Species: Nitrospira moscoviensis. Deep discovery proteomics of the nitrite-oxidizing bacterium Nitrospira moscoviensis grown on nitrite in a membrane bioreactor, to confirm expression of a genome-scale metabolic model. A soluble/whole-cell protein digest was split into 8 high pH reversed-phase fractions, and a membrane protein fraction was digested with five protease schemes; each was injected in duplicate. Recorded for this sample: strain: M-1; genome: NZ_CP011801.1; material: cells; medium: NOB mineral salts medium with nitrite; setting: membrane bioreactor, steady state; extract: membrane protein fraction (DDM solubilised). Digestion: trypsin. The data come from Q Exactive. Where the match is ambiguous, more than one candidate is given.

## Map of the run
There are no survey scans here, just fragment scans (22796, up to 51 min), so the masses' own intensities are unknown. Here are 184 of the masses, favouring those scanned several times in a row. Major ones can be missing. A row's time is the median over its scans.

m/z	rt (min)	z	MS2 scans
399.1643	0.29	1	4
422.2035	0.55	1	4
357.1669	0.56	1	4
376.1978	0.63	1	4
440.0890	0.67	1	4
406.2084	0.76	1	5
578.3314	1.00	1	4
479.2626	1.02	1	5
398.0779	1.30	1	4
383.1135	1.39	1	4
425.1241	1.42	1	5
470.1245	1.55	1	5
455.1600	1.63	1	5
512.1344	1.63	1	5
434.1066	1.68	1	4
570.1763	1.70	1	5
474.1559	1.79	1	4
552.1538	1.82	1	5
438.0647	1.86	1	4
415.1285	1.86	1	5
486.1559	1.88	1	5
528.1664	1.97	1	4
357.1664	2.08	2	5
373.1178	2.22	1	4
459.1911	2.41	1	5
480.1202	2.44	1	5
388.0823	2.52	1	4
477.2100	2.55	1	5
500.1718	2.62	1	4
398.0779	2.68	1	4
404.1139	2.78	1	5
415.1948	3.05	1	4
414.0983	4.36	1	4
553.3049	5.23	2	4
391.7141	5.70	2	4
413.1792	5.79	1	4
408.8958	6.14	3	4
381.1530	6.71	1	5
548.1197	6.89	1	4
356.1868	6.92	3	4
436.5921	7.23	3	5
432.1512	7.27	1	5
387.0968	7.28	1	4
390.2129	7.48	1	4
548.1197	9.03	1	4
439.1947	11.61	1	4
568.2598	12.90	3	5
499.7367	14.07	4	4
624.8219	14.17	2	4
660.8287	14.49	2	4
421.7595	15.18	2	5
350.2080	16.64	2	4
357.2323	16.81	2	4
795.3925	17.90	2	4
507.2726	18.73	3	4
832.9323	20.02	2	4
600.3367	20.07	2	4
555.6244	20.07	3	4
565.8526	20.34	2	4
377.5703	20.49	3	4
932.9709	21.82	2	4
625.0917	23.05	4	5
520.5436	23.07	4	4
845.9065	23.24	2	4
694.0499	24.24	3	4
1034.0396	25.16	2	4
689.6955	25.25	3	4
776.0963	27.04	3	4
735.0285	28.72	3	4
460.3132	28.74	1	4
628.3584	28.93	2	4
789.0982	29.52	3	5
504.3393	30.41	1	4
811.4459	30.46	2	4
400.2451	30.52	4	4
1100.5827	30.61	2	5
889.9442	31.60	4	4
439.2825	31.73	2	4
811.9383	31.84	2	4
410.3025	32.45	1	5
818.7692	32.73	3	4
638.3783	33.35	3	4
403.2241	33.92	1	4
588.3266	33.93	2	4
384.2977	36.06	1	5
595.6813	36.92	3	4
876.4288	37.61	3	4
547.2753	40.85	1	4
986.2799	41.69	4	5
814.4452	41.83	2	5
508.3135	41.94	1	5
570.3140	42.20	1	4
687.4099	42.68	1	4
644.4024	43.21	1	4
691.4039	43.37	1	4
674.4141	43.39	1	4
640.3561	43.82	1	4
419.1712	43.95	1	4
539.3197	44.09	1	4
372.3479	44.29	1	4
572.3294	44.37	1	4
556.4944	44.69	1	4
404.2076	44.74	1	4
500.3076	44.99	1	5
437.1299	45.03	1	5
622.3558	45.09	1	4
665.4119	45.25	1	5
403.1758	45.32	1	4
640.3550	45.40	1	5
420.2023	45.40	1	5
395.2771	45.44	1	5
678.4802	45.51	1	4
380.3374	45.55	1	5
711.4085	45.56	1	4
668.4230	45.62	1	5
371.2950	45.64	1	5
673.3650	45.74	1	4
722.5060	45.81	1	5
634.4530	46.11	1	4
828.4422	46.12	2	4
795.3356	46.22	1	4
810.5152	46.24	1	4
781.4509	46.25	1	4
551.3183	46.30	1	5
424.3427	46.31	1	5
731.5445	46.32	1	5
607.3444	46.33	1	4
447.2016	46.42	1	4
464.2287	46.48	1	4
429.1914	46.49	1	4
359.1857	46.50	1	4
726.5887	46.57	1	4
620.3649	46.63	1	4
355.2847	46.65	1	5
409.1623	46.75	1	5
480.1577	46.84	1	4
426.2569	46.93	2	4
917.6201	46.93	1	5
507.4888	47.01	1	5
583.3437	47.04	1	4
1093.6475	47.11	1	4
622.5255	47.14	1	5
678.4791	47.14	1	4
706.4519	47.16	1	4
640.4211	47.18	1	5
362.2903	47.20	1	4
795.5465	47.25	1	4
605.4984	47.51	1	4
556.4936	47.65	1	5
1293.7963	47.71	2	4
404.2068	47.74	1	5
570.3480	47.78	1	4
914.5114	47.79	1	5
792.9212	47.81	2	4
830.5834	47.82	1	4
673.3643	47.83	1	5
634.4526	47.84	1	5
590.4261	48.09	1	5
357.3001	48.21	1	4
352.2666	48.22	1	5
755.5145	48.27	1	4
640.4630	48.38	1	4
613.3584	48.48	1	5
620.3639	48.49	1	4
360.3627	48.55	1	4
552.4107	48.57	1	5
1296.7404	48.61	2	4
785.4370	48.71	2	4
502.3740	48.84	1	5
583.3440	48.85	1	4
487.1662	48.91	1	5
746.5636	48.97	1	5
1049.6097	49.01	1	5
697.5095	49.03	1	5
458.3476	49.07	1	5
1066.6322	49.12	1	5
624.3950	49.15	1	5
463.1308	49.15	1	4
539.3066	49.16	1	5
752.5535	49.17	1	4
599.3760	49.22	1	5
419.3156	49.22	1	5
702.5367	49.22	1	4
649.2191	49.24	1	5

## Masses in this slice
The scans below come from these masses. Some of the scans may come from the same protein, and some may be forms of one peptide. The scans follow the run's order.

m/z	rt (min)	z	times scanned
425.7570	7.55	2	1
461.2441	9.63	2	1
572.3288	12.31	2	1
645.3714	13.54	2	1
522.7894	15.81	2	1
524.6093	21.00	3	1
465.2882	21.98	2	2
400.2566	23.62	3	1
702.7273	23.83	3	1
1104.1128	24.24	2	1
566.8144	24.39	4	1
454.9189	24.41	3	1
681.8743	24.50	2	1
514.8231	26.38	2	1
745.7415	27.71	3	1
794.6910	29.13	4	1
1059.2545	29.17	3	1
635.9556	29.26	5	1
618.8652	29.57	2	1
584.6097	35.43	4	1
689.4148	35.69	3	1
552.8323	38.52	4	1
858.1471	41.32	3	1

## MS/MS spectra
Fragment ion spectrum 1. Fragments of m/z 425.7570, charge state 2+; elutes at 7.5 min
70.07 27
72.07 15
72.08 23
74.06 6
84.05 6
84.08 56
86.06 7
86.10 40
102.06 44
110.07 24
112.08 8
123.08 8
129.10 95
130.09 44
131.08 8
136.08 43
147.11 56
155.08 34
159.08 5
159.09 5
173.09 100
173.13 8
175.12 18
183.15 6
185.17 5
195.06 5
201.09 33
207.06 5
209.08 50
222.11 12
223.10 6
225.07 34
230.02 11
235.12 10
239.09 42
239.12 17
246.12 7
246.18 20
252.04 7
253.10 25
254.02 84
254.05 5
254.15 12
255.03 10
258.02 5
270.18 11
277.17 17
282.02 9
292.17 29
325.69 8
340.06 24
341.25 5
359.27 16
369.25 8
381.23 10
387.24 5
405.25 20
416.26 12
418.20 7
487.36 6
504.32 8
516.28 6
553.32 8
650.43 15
Fragment annotation: y1 +K (147.11), y2 +V (246.18), y3 +I (359.27), y4 +K (487.36), b2 +AE (201.09), y1-18 (129.10), y1-17 (130.09), y3-18 (341.25), y6-18^2+ (381.23), a2 (173.09), YKI internal (405.25), YKIV internal (504.32), V immonium (72.08), E-18 immonium (84.05), K-17 immonium (84.08), L/I immonium (86.10), E immonium (102.06), Y immonium (136.08)
Top candidate: AEYKIVK
Posterior probability: 0.98
Also possible: -
Protein: Multifunctional fusion protein (rplJL, A0A0K2G9H7)

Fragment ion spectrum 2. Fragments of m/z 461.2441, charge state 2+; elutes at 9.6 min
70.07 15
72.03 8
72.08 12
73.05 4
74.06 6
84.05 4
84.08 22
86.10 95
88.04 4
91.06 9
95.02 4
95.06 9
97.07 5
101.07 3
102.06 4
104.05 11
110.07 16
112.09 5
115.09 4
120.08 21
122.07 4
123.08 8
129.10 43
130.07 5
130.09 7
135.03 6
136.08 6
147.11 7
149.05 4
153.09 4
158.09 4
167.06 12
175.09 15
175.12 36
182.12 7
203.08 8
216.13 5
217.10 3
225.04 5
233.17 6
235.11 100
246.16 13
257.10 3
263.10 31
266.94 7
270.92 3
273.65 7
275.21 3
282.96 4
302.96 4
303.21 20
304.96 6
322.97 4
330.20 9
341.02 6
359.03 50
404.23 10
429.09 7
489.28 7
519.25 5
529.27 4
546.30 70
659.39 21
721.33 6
Fragment annotation: y1 +R (175.12), y2 +K (303.21), y4 +GE (489.28), y5 +G (546.30), y5^2+ (273.65), y6 +I (659.39), y6^2+ (330.20), b2 +DF (263.10), y1-17 (158.09), y5-17 (529.27), a1 (88.04), a2 (235.11), E-18 immonium (84.05), K-17 immonium (84.08), L/I immonium (86.10), E immonium (102.06), R-17 immonium (112.09), F immonium (120.08)
Top candidate: DFIGGEKR
Posterior probability: 0.99
Also possible: -
Protein: Multifunctional fusion protein (rplJL, A0A0K2G9H7)

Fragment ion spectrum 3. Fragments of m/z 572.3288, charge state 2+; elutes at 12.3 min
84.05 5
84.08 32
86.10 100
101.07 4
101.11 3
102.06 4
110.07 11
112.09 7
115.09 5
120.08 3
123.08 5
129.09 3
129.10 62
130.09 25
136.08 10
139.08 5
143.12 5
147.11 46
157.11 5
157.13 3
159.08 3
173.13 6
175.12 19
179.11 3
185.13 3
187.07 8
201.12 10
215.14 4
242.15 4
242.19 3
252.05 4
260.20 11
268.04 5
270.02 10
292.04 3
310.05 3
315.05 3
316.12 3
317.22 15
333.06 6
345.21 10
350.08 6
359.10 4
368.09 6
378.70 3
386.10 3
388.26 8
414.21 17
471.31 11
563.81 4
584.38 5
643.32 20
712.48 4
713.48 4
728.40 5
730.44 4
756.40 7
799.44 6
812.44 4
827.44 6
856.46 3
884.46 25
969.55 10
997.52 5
Fragment annotation: y1 +K (147.11), y2 +L (260.20), y3 +G (317.22), y4 +A (388.26), y8 (730.44), b4 (414.21), b7 +GTA (643.32), b8 +L (756.40), b8^2+ (378.70), b9 +A (827.44), b10 +G (884.46), y1-18 (129.10), y1-17 (130.09), y2-18 (242.19), a8 (728.40), parent-17^2+ (563.81), AL-28 internal (157.13), GT internal (159.08), AL internal (185.13), AD internal (187.07), LAG internal (242.15), K-17 immonium (84.08), L/I immonium (86.10), K immonium (101.11), R-17 immonium (112.09)
Top candidate: RAADGTALAGLK
Posterior probability: 0.99
Also possible: -
Protein: Multifunctional fusion protein (rplJL, A0A0K2G9H7)

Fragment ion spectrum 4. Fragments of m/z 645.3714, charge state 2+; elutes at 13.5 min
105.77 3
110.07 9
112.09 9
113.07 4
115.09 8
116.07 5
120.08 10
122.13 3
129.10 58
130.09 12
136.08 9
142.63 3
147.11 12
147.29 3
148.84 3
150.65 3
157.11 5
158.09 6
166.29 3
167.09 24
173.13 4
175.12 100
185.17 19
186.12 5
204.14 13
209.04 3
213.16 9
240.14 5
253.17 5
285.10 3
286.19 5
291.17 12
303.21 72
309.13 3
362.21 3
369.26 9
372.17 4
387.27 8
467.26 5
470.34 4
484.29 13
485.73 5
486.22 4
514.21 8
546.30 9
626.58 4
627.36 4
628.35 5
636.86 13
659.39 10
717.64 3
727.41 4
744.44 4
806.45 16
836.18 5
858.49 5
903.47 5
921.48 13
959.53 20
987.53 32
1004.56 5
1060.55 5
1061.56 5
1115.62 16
Relative to scan 2, this peptide measures about 368.25 Da heavier. The peaks in common include scan 2's y1, y2, y5 and y6.
Fragment annotation: y1 +R (175.12), y2 +K (303.21), y5 +GGE (546.30), y6 +I (659.39), y7 +F (806.45), y8 +D (921.48), b2 +VL (213.16), b3 +R (369.26), b4 +D (484.29), b6 +FI (744.44), b8 +GG (858.49), b9 +E (987.53), b10 +K (1115.62), y1-18 (157.11), y1-17 (158.09), y2-17 (286.19), y8-18 (903.47), y9-17 (1060.55), b4-17 (467.26), b6-17 (727.41), a2 (185.17), a9 (959.53), parent-17^2+ (636.86), R-17 immonium (112.09), F immonium (120.08), y9-17 isotope (1061.56)
Top candidate: VLRDFIGGEKR
Posterior probability: 0.99
Also possible: -
Protein: Multifunctional fusion protein (rplJL, A0A0K2G9H7)

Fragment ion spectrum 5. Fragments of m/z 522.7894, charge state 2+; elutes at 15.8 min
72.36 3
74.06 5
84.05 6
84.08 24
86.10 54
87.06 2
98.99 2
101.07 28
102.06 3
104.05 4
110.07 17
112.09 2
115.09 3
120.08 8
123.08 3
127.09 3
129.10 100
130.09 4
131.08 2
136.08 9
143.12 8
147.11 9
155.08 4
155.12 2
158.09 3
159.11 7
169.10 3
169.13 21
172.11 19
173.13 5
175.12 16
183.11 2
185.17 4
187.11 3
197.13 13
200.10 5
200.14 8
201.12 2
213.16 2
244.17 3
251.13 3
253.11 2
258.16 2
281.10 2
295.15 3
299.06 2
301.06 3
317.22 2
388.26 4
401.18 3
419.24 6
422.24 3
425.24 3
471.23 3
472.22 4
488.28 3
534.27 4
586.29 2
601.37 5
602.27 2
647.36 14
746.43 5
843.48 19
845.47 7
Fragment annotation: y1 +K (147.11), y3 +GL (317.22), y4 +A (388.26), y9 (845.47), b2 +[+57.0215]-AA (200.10), y1-18 (129.10), y1-17 (130.09), a1 (101.07), a2 (172.11), T immonium (74.06), K-17 immonium (84.08), L/I immonium (86.10)
Top candidate: [+57.0215]-AADGTALAGLK
Posterior probability: 0.40
Also possible: -
Protein: Multifunctional fusion protein (rplJL, A0A0K2G9H7), if the peptide is right

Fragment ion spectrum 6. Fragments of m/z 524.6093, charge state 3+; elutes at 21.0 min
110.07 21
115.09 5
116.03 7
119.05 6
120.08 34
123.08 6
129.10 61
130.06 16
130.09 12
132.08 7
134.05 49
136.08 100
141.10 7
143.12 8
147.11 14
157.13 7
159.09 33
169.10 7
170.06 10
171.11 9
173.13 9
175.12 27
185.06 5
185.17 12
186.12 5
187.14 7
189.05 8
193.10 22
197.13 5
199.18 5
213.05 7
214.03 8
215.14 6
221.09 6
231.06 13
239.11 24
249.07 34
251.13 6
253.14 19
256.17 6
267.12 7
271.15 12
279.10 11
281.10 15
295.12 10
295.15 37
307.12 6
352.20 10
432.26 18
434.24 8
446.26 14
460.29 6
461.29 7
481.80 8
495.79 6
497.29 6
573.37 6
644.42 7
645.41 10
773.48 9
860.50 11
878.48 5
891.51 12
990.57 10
Fragment annotation: y1 +D (134.05), y2 +D (249.07), b2 +TH (239.11), b3 +L (352.20), b9 (891.51), b9^2+ (446.26), b10 +V (990.57), b10^2+ (495.79), y1-18 (116.03), y2-18 (231.06), GVV internal (256.17), H immonium (110.07), Y immonium (136.08)
Top candidate: THLKGPTGVVIGYDD
Posterior probability: 0.85
Also possible: -
Protein: Multifunctional fusion protein (rplJL, A0A0K2G9H7)

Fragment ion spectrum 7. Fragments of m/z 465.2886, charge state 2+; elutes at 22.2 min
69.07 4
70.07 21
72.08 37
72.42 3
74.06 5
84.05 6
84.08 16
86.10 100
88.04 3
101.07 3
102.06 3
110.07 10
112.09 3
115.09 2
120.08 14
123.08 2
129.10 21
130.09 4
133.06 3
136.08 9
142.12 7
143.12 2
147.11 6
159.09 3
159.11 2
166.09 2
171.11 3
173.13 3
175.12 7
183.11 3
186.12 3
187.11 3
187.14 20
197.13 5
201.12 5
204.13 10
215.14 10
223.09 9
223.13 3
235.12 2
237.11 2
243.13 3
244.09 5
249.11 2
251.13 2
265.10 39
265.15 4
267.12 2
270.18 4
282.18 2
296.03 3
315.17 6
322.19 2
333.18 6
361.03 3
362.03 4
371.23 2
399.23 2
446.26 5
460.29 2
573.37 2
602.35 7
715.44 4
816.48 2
Fragment annotation: y1 +K (147.11), y2 +G (204.13), y3 +E (333.18), y4 +L (446.26), y6 +GV (602.35), y7 +I (715.44), b2 +IT (215.14), y1-18 (129.10), y1-17 (130.09), y2-18 (186.12), y2-17 (187.11), y3-18 (315.17), b2-18 (197.13), a2 (187.14), IG-28 internal (143.12), IG internal (171.11), LE internal (243.13), IGV internal (270.18), TIGV internal (371.23), GVLE internal (399.23), V immonium (72.08), T immonium (74.06), E-18 immonium (84.05), K-17 immonium (84.08), L/I immonium (86.10), E immonium (102.06)
Top candidate: ITIGVLEGK
Posterior probability: 0.99
Also possible: -
Protein: Multifunctional fusion protein (rplJL, A0A0K2G9H7)

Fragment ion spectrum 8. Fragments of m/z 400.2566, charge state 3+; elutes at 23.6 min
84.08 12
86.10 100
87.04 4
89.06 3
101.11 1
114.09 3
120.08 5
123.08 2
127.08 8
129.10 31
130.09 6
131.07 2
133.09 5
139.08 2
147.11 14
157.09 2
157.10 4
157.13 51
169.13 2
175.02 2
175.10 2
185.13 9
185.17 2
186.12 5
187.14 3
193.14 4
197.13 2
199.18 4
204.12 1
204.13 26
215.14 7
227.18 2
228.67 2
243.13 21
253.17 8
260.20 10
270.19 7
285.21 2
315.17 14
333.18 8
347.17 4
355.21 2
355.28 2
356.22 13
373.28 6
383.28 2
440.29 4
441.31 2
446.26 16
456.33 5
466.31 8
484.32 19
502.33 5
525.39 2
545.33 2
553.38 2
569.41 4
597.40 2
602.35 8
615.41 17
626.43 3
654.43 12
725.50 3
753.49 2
Against scan 7, the neutral mass is about 269.19 Da heavier. Shared peaks include scan 7's y1, y2, y3, y4 and y6. Moved by the same mass: that scan's b2 to 484.32 (b4 here).
Fragment annotation: y1 +K (147.11), y2 +G (204.13), y3 +E (333.18), y4 +L (446.26), y5 +V (545.33), y6 +G (602.35), b2 +IR (270.19), b3 +I (383.28), b4 +T (484.32), b5 +I (597.40), b6 +G (654.43), b7 +V (753.49), y1-18 (129.10), y1-17 (130.09), y2-18 (186.12), y3-18 (315.17), b2-17 (253.17), b4-18 (466.31), a3 (355.28), a4 (456.33), a5 (569.41), a6 (626.43), a7 (725.50), GV internal (157.10), IT-28 internal (187.14), IT-18 internal (197.13), IT internal (215.14), LE internal (243.13), K-17 immonium (84.08), L/I immonium (86.10), K immonium (101.11)
Top candidate: IRITIGVLEGK
Posterior probability: 0.99
Also possible: -
Protein: Multifunctional fusion protein (rplJL, A0A0K2G9H7)

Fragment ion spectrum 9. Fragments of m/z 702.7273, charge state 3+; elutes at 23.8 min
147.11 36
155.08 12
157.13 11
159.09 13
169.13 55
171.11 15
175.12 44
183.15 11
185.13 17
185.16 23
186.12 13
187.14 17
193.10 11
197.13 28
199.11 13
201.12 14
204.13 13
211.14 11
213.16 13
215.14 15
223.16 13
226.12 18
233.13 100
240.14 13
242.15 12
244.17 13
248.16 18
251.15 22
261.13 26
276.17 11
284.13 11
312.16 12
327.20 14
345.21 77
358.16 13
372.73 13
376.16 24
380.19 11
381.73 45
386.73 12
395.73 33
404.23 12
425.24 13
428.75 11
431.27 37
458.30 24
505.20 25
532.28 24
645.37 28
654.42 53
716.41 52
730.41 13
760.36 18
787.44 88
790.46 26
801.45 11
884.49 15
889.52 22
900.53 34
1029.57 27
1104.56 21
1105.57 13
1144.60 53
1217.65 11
Fragment annotation: y1 +K (147.11), y2 +T (248.16), y3 +P (345.21), y4 +L (458.30), y6 +PV (654.42), y10 (1104.56), y11 +I (1217.65), b2 +HL (251.15), b8 (790.46), b8^2+ (395.73), b9 +V (889.52), y3-18 (327.20), b8-18^2+ (386.73), a2 (223.16), DPV internal (312.16), DPVL internal (425.24)
Top candidate: HLKGPTGVVIGYDDPVLPTK
Posterior probability: 0.99
Also possible: -
Protein: Multifunctional fusion protein (rplJL, A0A0K2G9H7)

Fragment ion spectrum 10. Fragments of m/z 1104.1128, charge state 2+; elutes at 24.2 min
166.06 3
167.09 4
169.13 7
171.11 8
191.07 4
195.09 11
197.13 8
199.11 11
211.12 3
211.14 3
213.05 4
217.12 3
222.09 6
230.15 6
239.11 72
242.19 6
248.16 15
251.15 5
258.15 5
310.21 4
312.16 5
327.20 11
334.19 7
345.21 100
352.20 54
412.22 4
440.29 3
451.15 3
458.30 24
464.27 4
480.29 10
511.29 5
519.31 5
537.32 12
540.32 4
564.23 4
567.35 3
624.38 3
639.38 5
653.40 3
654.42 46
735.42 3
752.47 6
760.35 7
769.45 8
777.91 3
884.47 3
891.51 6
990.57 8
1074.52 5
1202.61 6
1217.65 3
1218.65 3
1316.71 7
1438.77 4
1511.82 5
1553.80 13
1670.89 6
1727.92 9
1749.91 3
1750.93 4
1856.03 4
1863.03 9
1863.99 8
Against scan 9, the neutral mass is about 101.05 Da heavier. Shared peaks include scan 9's y2, y3, y4, y6 and y11. Moved by the same mass: that scan's b2 to 352.20 (b3 here), b8 to 891.51 (b9 here), b9 to 990.57 (b10 here).
Fragment annotation: y2 +TK (248.16), y3 +P (345.21), y4 +L (458.30), y6 +PV (654.42), y7 +D (769.45), y8 +D (884.47), y11 +IGY (1217.65), y12 +V (1316.71), y16 (1670.89), y17 +G (1727.92), y18 +K (1856.03), b2 +TH (239.11), b3 +L (352.20), b4 +K (480.29), b5 +G (537.32), b7 +PT (735.42), b9 +GV (891.51), b10 +V (990.57), b14 (1438.77), b15 +D (1553.80), b17 +PV (1749.91), b18 +L (1863.03), y2-18 (230.15), y3-18 (327.20), y4-18 (440.29), b3-18 (334.19), b5-18 (519.31), a2 (211.12), PV-28 internal (169.13), IG internal (171.11), PV internal (197.13), PT internal (199.11), LP internal (211.14), LK internal (242.19), HL internal (251.15), TGV internal (258.15), PVL internal (310.21), DPV internal (312.16), GYDD internal (451.15), PTGVVI internal (567.35), y11 isotope (1218.65), b17 isotope (1750.93)
Top candidate: THLKGPTGVVIGYDDPVLPTK
Posterior probability: 0.99
Also possible: -
Protein: Multifunctional fusion protein (rplJL, A0A0K2G9H7)

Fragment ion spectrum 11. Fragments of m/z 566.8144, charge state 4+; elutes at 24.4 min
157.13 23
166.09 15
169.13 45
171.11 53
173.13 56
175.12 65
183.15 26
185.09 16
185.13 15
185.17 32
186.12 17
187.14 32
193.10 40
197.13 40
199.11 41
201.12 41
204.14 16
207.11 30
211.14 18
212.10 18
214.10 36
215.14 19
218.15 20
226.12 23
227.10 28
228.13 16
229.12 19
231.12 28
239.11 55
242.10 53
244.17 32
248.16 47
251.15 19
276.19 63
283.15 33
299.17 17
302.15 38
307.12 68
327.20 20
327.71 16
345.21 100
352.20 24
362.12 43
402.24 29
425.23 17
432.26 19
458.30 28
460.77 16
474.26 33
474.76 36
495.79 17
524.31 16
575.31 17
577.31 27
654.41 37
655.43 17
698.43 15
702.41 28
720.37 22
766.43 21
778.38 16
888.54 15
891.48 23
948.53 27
Fragment annotation: y2 +TK (248.16), y3 +P (345.21), y4 +L (458.30), y6 +PV (654.41), y6^2+ (327.71), b2 +TH (239.11), b3 +L (352.20), b8^2+ (425.23), b9 +V (948.53), b9^2+ (474.76), b10^2+ +V (524.31), y3-18 (327.20), b5-17 (577.31)
Top candidate: THLK[+57.0215]GPTGVVIGYDDPVLPTK
Posterior probability: 0.35
Also possible: -
Protein: Multifunctional fusion protein (rplJL, A0A0K2G9H7), if the peptide is right

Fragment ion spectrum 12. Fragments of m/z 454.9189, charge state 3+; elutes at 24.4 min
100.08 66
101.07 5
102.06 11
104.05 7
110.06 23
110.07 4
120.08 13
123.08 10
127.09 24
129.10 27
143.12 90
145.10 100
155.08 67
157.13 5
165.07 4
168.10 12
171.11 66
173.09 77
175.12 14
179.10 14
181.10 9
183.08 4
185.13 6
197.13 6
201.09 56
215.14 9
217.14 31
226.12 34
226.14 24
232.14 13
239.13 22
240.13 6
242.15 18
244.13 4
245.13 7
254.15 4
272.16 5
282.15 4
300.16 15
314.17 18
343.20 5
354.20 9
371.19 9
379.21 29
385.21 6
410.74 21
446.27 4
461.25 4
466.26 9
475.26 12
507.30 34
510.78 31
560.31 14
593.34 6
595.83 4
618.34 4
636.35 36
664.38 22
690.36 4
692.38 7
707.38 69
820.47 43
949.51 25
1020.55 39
Fragment annotation: y1 +R (175.12), y2 +G (232.14), y3 +F (379.21), y4 +K (507.30), y5 +E (636.35), y6 +A (707.38), y6^2+ (354.20), y7 +L (820.47), y7^2+ (410.74), y8 +E (949.51), y8^2+ (475.26), y9 +A (1020.55), y9^2+ (510.78), y10^2+ +V (560.31), y11^2+ +A (595.83), b2 +AT (173.09), b3 +A (244.13), b4 +V (343.20), y5-18 (618.34), y6-17 (690.36), y8-18^2+ (466.26), b2-18 (155.08), b3-18 (226.12), a2 (145.10), AV-28 internal (143.12), LA-28 internal (157.13), AV internal (171.11), AE-18 internal (183.08), LA internal (185.13), AE internal (201.09), AVA internal (242.15), TAV-18 internal (254.15), TAV internal (272.16), VAE-18 internal (282.15), VAE internal (300.16), AEL internal (314.17), AVAE internal (371.19), AELA internal (385.21), E immonium (102.06), F immonium (120.08)
Top candidate: ATAVAELAEKFGR
Posterior probability: 0.99
Also possible: -
Protein: Multifunctional fusion protein (rplJL, A0A0K2G9H7)

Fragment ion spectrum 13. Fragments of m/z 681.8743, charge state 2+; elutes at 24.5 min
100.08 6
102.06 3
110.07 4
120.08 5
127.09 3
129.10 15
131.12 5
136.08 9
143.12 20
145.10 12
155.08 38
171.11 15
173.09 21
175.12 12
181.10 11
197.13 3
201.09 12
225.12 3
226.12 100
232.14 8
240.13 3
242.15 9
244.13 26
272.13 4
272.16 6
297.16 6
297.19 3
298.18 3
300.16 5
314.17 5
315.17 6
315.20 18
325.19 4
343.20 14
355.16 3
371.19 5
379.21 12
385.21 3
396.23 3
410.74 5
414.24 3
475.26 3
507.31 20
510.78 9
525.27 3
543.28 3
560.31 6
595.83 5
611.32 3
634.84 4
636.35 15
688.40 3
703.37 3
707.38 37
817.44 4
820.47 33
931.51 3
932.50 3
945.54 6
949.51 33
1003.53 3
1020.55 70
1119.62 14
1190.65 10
Same neutral mass as scan 12, in a different charge state and at about the same time. The peaks in common include scan 12's y7, y7^2+, y8, y8^2+, y9, y9^2+, y10^2+ and y11^2+.
Fragment annotation: y1 +R (175.12), y2 +G (232.14), y3 +F (379.21), y4 +K (507.31), y5 +E (636.35), y6 +A (707.38), y7 +L (820.47), y7^2+ (410.74), y8 +E (949.51), y8^2+ (475.26), y9 +A (1020.55), y9^2+ (510.78), y10 +V (1119.62), y10^2+ (560.31), y11 +A (1190.65), y11^2+ (595.83), b2 +AT (173.09), b3 +A (244.13), b4 +V (343.20), b5 +A (414.24), b6 +E (543.28), y8-18 (931.51), y9-17 (1003.53), b2-18 (155.08), b3-18 (226.12), b4-18 (325.19), b5-18 (396.23), b6-18 (525.27), a2 (145.10), a4 (315.20), AV-28 internal (143.12), AV internal (171.11), AE internal (201.09), AVA internal (242.15), TAV internal (272.16), VAE internal (300.16), AEL internal (314.17), AVAE internal (371.19), AELA internal (385.21), E immonium (102.06), F immonium (120.08)
Top candidate: ATAVAELAEKFGR
Posterior probability: 0.99
Also possible: -
Protein: Multifunctional fusion protein (rplJL, A0A0K2G9H7)

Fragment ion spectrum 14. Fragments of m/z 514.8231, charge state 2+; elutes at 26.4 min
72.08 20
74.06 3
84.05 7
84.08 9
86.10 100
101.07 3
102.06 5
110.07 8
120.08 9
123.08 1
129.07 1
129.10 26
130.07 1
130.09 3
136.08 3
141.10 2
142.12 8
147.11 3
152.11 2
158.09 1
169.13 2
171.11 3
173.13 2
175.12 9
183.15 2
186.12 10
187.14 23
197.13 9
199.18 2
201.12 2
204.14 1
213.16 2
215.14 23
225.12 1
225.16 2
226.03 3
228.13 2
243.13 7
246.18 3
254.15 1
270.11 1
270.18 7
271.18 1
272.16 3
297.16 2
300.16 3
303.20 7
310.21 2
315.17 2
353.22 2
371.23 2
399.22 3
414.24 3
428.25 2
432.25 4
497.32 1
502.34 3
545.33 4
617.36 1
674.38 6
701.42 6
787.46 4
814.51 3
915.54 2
Against scan 7, the neutral mass is about 99.07 Da heavier. Recurring here: scan 7's b2. Shifted by that mass: scan 7's y1 to 246.18 (y2 here), y2 to 303.20 (y3 here), y3 to 432.25 (y4 here), y4 to 545.33 (y5 here), y6 to 701.42 (y7 here).
Fragment annotation: y2 +KV (246.18), y3 +G (303.20), y4 +E (432.25), y5 +L (545.33), y7 +GV (701.42), y8 +I (814.51), y9 +T (915.54), b2 +IT (215.14), y4-18 (414.24), b2-18 (197.13), b3-18 (310.21), a2 (187.14), IG internal (171.11), GK internal (186.12), VL internal (213.16), LE-18 internal (225.12), LE internal (243.13), IGV internal (270.18), EGK-18 internal (297.16), LEG internal (300.16), EGK internal (315.17), TIGV internal (371.23), GVLE internal (399.22), LEGK internal (428.25), V immonium (72.08), T immonium (74.06), E-18 immonium (84.05), K-17 immonium (84.08), L/I immonium (86.10), E immonium (102.06)
Top candidate: ITIGVLEGKV
Posterior probability: 0.99
Also possible: -
Protein: Multifunctional fusion protein (rplJL, A0A0K2G9H7)

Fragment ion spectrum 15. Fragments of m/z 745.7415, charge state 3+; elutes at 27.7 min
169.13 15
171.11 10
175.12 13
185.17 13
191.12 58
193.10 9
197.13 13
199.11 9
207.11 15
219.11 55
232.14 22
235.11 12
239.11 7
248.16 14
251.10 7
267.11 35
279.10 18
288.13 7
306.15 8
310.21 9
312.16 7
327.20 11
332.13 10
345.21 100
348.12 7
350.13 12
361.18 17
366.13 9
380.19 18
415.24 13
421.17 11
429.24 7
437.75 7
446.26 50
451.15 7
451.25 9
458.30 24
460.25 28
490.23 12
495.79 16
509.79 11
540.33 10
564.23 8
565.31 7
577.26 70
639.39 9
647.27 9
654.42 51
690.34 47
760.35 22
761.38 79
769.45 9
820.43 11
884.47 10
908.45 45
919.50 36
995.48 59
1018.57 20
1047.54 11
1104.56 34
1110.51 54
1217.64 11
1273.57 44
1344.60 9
Relative to scan 10, this peptide measures about 27.99 Da heavier. The peaks in common include scan 10's y2, y3, y4, y6, y7, y8 and y11. Shifted by that mass: that scan's b2 to 267.11, b3 to 380.19, b5 to 565.31, b9 to 919.50, b10 to 1018.57.
Fragment annotation: y2 +TK (248.16), y3 +P (345.21), y4 +L (458.30), y6 +PV (654.42), y7 +D (769.45), y8 +D (884.47), y9 +Y (1047.54), y10 +G (1104.56), y11 +I (1217.64), b2 +[+27.9949]-TH (267.11), b3 +L (380.19), b5 +KG (565.31), b8 +PTG (820.43), b9 +V (919.50), b9^2+ (460.25), b10 +V (1018.57), b10^2+ (509.79), y3-18 (327.20), b9-18^2+ (451.25), a2 (239.11), PVL internal (310.21), DPV internal (312.16), GYDD internal (451.15)
Top candidate: [+27.9949]-THLKGPTGVVIGYDDPVLPTK
Posterior probability: 0.70
Also possible: T[+27.9949]HLKGPTGVVIGYDDPVLPTK - 0.10
Protein: Multifunctional fusion protein (rplJL, A0A0K2G9H7), if the peptide is right

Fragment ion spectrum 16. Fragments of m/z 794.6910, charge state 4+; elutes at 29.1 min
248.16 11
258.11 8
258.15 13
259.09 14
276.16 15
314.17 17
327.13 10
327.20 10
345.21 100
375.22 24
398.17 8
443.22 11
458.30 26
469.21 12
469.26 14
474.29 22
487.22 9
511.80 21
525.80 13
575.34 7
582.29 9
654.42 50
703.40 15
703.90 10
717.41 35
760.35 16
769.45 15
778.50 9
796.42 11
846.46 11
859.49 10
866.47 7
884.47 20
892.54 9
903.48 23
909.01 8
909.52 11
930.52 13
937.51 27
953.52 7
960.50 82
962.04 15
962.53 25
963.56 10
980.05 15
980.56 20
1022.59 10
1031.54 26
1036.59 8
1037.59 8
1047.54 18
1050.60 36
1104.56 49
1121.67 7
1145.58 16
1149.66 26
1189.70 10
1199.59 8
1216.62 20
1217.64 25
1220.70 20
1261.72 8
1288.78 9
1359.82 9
Against scan 10, the neutral mass is about 968.52 Da heavier. Shared peaks include scan 10's y2, y3, y4, y6, y7, y8 and y11.
Fragment annotation: y2 +TK (248.16), y3 +P (345.21), y4 +L (458.30), y6 +PV (654.42), y7 +D (769.45), y8 +D (884.47), y9 +Y (1047.54), y10 +G (1104.56), y11 +I (1217.64), y25^3+ (859.49), b3 +AAD (258.11), b6 +GTA (487.22), b20^2+ (930.52), b21^2+ +V (980.05), y3-18 (327.20), b5-18 (398.17), b6-18 (469.21), b7-18 (582.29), TGV internal (258.15), b21^2+ isotope (980.56)
Top candidate: AADGTALAGLKTHLKGPTGVVIGYDDPVLPTK
Posterior probability: 0.90
Also possible: -
Protein: Multifunctional fusion protein (rplJL, A0A0K2G9H7)

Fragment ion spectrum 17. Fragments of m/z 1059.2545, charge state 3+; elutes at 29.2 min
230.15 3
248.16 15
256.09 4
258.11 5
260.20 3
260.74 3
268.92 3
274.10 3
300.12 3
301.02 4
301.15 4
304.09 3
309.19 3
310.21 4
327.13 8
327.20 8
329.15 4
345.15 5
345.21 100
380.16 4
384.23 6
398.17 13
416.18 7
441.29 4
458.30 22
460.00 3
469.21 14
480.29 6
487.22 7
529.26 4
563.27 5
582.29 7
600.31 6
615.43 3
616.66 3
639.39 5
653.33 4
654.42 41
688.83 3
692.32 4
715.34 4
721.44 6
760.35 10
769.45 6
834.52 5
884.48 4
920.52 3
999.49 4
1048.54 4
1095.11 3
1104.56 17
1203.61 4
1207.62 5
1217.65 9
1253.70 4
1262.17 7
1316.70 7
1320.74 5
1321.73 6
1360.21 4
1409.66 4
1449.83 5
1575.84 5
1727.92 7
Same neutral mass as scan 16, at another charge and at about the same time. Recurring here: that scan's y2, y3, y4, y6, y7, y8, y10 and y11.
Fragment annotation: y2 +TK (248.16), y3 +P (345.21), y4 +L (458.30), y6 +PV (654.42), y7 +D (769.45), y8 +D (884.48), y10 +GY (1104.56), y11 +I (1217.65), y12 +V (1316.70), y17 (1727.92), b3 +AAD (258.11), b5 +GT (416.18), b6 +A (487.22), b7 +L (600.31), b14 (1320.74), y2-18 (230.15), y3-18 (327.20), y21-18^2+ (1095.11), b5-18 (398.17), b6-18 (469.21), b7-18 (582.29), b8-18 (653.33), DGT-18 internal (256.09), DGT internal (274.10), PVL internal (310.21), KGPT internal (384.23), LKTH internal (480.29)
Top candidate: AADGTALAGLKTHLKGPTGVVIGYDDPVLPTK
Posterior probability: 0.90
Also possible: -
Protein: Multifunctional fusion protein (rplJL, A0A0K2G9H7)

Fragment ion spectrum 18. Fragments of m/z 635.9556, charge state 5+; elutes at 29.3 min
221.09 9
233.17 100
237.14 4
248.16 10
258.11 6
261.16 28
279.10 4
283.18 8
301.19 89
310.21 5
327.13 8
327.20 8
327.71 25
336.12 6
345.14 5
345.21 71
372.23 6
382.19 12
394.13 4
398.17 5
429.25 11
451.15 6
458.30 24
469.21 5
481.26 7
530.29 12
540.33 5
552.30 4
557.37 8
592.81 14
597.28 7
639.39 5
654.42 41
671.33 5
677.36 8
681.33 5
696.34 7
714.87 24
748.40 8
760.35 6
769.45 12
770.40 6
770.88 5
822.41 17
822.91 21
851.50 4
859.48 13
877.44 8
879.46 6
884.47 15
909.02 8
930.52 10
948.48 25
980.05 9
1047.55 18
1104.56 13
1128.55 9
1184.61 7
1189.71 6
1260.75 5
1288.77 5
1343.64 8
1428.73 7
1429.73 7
Same neutral mass as scan 17, in a different charge state and at about the same time. The peaks in common include scan 17's b3, y2, y3, y4, y6, y7, y8 and y10.
Fragment annotation: y2 +TK (248.16), y3 +P (345.21), y4 +L (458.30), y5 +V (557.37), y6 +P (654.42), y6^2+ (327.71), y7 +D (769.45), y8 +D (884.47), y9 +Y (1047.55), y10 +G (1104.56), y25^3+ (859.48), b3 +AAD (258.11), b8 (671.33), b20^2+ (930.52), b21^2+ +V (980.05), y3-18 (327.20), b5-18 (398.17), b6-18 (469.21), KGP internal (283.18), PVL internal (310.21), GYD internal (336.12), ADGT internal (345.14), YDD internal (394.13), GYDD internal (451.15)
Top candidate: AADGTALAGLKTHLKGPTGVVIGYDDPVLPTK
Posterior probability: 0.90
Also possible: -
Protein: Multifunctional fusion protein (rplJL, A0A0K2G9H7)
Another precursor seems to contribute: FLSQPFHVAEAFTGAPGK [z=3] - b2 (261.16), y3 (301.19), y4 (372.23), y5 (429.25), y6 (530.29), y7 (677.36), y8 (748.40), y9 (877.44), y10 (948.48), y12 (1184.61), y14 (1428.73)

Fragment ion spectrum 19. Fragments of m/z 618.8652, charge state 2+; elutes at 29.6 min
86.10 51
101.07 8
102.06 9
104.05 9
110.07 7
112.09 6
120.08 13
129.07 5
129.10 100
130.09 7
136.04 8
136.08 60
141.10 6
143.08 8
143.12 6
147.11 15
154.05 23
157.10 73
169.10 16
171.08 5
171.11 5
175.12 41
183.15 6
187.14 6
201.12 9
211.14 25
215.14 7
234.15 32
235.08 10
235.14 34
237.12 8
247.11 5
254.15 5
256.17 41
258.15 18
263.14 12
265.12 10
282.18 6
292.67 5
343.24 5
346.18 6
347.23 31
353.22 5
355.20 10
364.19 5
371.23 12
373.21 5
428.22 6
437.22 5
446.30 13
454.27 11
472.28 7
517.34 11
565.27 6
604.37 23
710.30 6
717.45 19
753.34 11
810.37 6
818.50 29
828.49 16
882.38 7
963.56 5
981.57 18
Fragment annotation: y1 +K (147.11), y2 +S (234.15), y3 +L (347.23), y4 +V (446.30), y5 +A (517.34), y6 +S (604.37), y7 +L (717.45), y8 +T (818.50), y9 +Y (981.57), b2 +GV (157.10), b3 +V (256.17), y1-17 (130.09), y9-18 (963.56), a2 (129.10), AV-28 internal (143.12), AV internal (171.11), TL-28 internal (187.14), LS internal (201.12), TL internal (215.14), VY-28 internal (235.14), YT-28 internal (237.12), YT-18 internal (247.11), SAV internal (258.15), VY internal (263.14), YT internal (265.12), VYT-18 internal (346.18), VYT internal (364.19), LSAV internal (371.23), TLSA internal (373.21), L/I immonium (86.10), Y immonium (136.08)
Top candidate: GVVYTLSAVLSK
Posterior probability: 0.99
Also possible: -
Protein: Multifunctional fusion protein (rplJL, A0A0K2G9H7)

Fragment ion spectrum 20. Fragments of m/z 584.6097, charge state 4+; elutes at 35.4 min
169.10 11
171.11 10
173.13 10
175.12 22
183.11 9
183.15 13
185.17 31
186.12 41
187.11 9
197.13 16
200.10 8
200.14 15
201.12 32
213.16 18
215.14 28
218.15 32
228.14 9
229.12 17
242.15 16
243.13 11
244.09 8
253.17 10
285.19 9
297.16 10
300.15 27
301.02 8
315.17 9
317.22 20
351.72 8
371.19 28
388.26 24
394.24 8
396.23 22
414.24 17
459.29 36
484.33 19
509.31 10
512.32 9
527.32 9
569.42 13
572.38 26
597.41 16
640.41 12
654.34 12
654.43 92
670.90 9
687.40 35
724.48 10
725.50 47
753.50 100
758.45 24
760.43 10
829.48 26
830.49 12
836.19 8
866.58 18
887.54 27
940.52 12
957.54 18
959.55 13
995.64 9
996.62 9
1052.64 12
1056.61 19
Relative to scan 8, the neutral mass is about 1136.66 Da heavier. The peaks in common include that scan's b4, b5, b6 and b7.
Fragment annotation: y2 +AK (218.15), y3 +V (317.22), y4 +A (388.26), y5 +A (459.29), y6 +L (572.38), y7 +D (687.40), y8 +A (758.45), y9 +A (829.48), y10 +Q (957.54), y11 +V (1056.61), y14^2+ +GKV (670.90), b4 (484.33), b5 +I (597.41), b6 +G (654.43), b7 +V (753.50), b8 +L (866.58), b9 +E (995.64), b10 +G (1052.64), b11^3+ +K (394.24), b12^2+ +V (640.41), y2-18 (200.14), y2-17 (201.12), y10-17 (940.52), b2-17 (253.17), a5 (569.42), a7 (725.50), IG internal (171.11), VL-28 internal (185.17), GK internal (186.12), IT-18 internal (197.13), QA internal (200.10), VL internal (213.16), IT internal (215.14), VQ internal (228.14), DL internal (229.12), AAV internal (242.15), LE internal (243.13), GKV internal (285.19), EGK-18 internal (297.16), LEG internal (300.15), EGK internal (315.17), AADL internal (371.19)
Top candidate: IRITIGVLEGKVVQAADLAAVAK
Posterior probability: 0.99
Also possible: -
Protein: Multifunctional fusion protein (rplJL, A0A0K2G9H7)

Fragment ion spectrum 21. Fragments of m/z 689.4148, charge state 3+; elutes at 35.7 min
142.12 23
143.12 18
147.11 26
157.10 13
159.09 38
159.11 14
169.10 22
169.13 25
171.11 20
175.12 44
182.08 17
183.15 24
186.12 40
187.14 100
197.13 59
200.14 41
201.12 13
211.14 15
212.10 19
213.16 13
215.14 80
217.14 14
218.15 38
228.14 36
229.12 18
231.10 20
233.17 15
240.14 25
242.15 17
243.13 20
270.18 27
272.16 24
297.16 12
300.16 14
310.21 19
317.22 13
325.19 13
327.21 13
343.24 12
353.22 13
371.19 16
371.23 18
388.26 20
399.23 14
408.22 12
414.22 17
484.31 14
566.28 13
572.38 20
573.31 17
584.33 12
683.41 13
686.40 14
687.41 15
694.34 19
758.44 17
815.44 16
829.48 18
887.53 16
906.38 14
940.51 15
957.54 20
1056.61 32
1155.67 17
Against scan 20, the neutral mass is about 269.19 Da lighter. Shared peaks include scan 20's y3, y4, y6, y7, y8, y9, y10 and y11. Moved by the same mass: scan 20's b4 to 215.14 (b2 here), b7 to 484.31 (b5 here).
Fragment annotation: y1 +K (147.11), y2 +A (218.15), y3 +V (317.22), y3^2+ (159.11), y4 +A (388.26), y6 +LA (572.38), y7 +D (687.41), y8 +A (758.44), y9 +A (829.48), y10 +Q (957.54), y11 +V (1056.61), y12 +V (1155.67), b2 +IT (215.14), b5 +IGV (484.31), y2-18 (200.14), y2-17 (201.12), y4-17 (371.23), y10-17 (940.51), b2-18 (197.13), b3-18 (310.21), a2 (187.14), parent-18^3+ (683.41), IG-28 internal (143.12), GV internal (157.10), IG internal (171.11), GK internal (186.12), VL internal (213.16), VQ internal (228.14), DL internal (229.12), AAV internal (242.15), LE internal (243.13), IGV internal (270.18), TIG internal (272.16), LEG internal (300.16), VVQ internal (327.21), AADL internal (371.19)
Top candidate: ITIGVLEGKVVQAADLAAVAK
Posterior probability: 0.99
Also possible: -
Protein: Multifunctional fusion protein (rplJL, A0A0K2G9H7)

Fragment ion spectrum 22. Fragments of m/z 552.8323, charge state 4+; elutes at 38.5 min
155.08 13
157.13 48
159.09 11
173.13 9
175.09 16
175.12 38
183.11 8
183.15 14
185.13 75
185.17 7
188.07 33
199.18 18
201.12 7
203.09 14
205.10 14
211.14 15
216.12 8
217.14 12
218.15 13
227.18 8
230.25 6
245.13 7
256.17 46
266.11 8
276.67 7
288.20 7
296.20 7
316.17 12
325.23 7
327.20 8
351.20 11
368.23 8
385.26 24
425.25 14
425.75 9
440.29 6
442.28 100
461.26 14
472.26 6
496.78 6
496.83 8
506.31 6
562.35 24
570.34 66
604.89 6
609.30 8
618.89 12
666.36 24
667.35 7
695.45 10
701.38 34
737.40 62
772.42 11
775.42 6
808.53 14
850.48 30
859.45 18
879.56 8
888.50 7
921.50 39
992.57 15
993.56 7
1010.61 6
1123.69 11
Fragment annotation: y1 +R (175.12), y2 +I (288.20), y3 +P (385.26), y4 +G (442.28), y5 +Q (570.34), y6 +M (701.38), y7 +A (772.42), y8 +S (859.45), b2 +LP (211.14), b6 (695.45), b7 +L (808.53), b9^2+ +IA (496.83), b10 +M (1123.69), b10^2+ (562.35), b11^2+ +L (618.89), y3-17 (368.23), y4-17 (425.25), a2 (183.15), IAM internal (316.17)
Top candidate: LPKKEVLIAMLLSAMQGPIR
Posterior probability: 0.99
Also possible: -
Protein: Multifunctional fusion protein (rplJL, A0A0K2G9H7)

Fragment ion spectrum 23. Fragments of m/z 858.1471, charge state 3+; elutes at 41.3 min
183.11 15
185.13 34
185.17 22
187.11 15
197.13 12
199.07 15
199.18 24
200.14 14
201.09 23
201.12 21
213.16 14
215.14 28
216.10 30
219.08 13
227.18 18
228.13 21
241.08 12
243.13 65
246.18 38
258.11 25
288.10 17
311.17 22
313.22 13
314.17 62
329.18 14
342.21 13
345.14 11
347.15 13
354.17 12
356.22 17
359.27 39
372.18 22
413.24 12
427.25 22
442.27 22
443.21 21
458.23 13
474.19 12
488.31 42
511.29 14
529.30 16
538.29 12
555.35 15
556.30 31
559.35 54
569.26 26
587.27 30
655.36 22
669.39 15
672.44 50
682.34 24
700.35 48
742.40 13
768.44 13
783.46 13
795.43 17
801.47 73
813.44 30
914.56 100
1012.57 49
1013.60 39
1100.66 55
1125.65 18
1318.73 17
Fragment annotation: y2 +VK (246.18), y3 +L (359.27), y4 +E (488.31), y5 +A (559.35), y6 +L (672.44), y7 +E (801.47), y8 +L (914.56), y10 +SV (1100.66), y12 +SM (1318.73), b2 +LS (201.12), b3 +Q (329.18), b4 +E (458.23), b5 +E (587.27), b6 +L (700.35), b7 +I (813.44), b9 +KA (1012.57), b10 +I (1125.65), y7-18 (783.46), b2-18 (183.11), b3-18 (311.17), b5-18 (569.26), b6-18 (682.34), b7-18 (795.43), AI internal (185.13), VL-28 internal (185.17), SV internal (187.11), LI-28 internal (199.18), KA internal (200.14), AE internal (201.09), VL internal (213.16), EL-28 internal (215.14), SQ internal (216.10), SM internal (219.08), LI internal (227.18), EL internal (243.13), QE internal (258.11), IKA internal (313.22), AIE internal (314.17), VLE internal (342.21), SQE internal (345.14), EEL-18 internal (354.17), ELI internal (356.22), EEL internal (372.18), AELV internal (413.24), LELA internal (427.25), KAIE internal (442.27), ELAE internal (443.21), SQEE internal (474.19)
Top candidate: LSQEELIKAIESMSVLELAELVK
Posterior probability: 0.99
Also possible: -
Protein: Multifunctional fusion protein (rplJL, A0A0K2G9H7)

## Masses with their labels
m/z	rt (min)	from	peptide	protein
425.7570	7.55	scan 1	AEYKIVK	rplJL
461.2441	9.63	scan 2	DFIGGEKR	rplJL
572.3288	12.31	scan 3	RAADGTALAGLK	rplJL
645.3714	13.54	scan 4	VLRDFIGGEKR	rplJL
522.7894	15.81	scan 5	[+57.0215]-AADGTALAGLK (only a guess)	rplJL, if the peptide is right
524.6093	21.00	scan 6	THLKGPTGVVIGYDD	rplJL
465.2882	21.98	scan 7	ITIGVLEGK	rplJL
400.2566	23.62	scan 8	IRITIGVLEGK	rplJL
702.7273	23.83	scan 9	HLKGPTGVVIGYDDPVLPTK	rplJL
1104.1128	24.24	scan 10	THLKGPTGVVIGYDDPVLPTK	rplJL
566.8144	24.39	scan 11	THLK[+57.0215]GPTGVVIGYDDPVLPTK (only a guess)	rplJL, if the peptide is right
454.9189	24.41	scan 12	ATAVAELAEKFGR	rplJL
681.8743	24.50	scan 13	ATAVAELAEKFGR	rplJL
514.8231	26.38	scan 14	ITIGVLEGKV	rplJL
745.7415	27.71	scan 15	[+27.9949]-THLKGPTGVVIGYDDPVLPTK (uncertain)	rplJL, if the peptide is right
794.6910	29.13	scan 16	AADGTALAGLKTHLKGPTGVVIGYDDPVLPTK	rplJL
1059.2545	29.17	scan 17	AADGTALAGLKTHLKGPTGVVIGYDDPVLPTK	rplJL
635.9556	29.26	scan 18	AADGTALAGLKTHLKGPTGVVIGYDDPVLPTK	rplJL
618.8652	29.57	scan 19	GVVYTLSAVLSK	rplJL
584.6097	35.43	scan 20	IRITIGVLEGKVVQAADLAAVAK	rplJL
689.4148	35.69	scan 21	ITIGVLEGKVVQAADLAAVAK	rplJL
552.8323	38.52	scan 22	LPKKEVLIAMLLSAMQGPIR	rplJL
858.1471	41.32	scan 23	LSQEELIKAIESMSVLELAELVK	rplJL

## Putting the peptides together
- Scans 1, 2, 3, 4, 6, 7, 8, 9, 10, 12, 13, 14, 16, 17, 18, 19, 20, 21, 22 and 23: 17 peptides of Multifunctional fusion protein (rplJL, A0A0K2G9H7). These scans cover residues 7-19, 48-54, 60-103, 107-161 and 186-208 of its 312 residues. Scans 5, 11 and 15 may belong here too.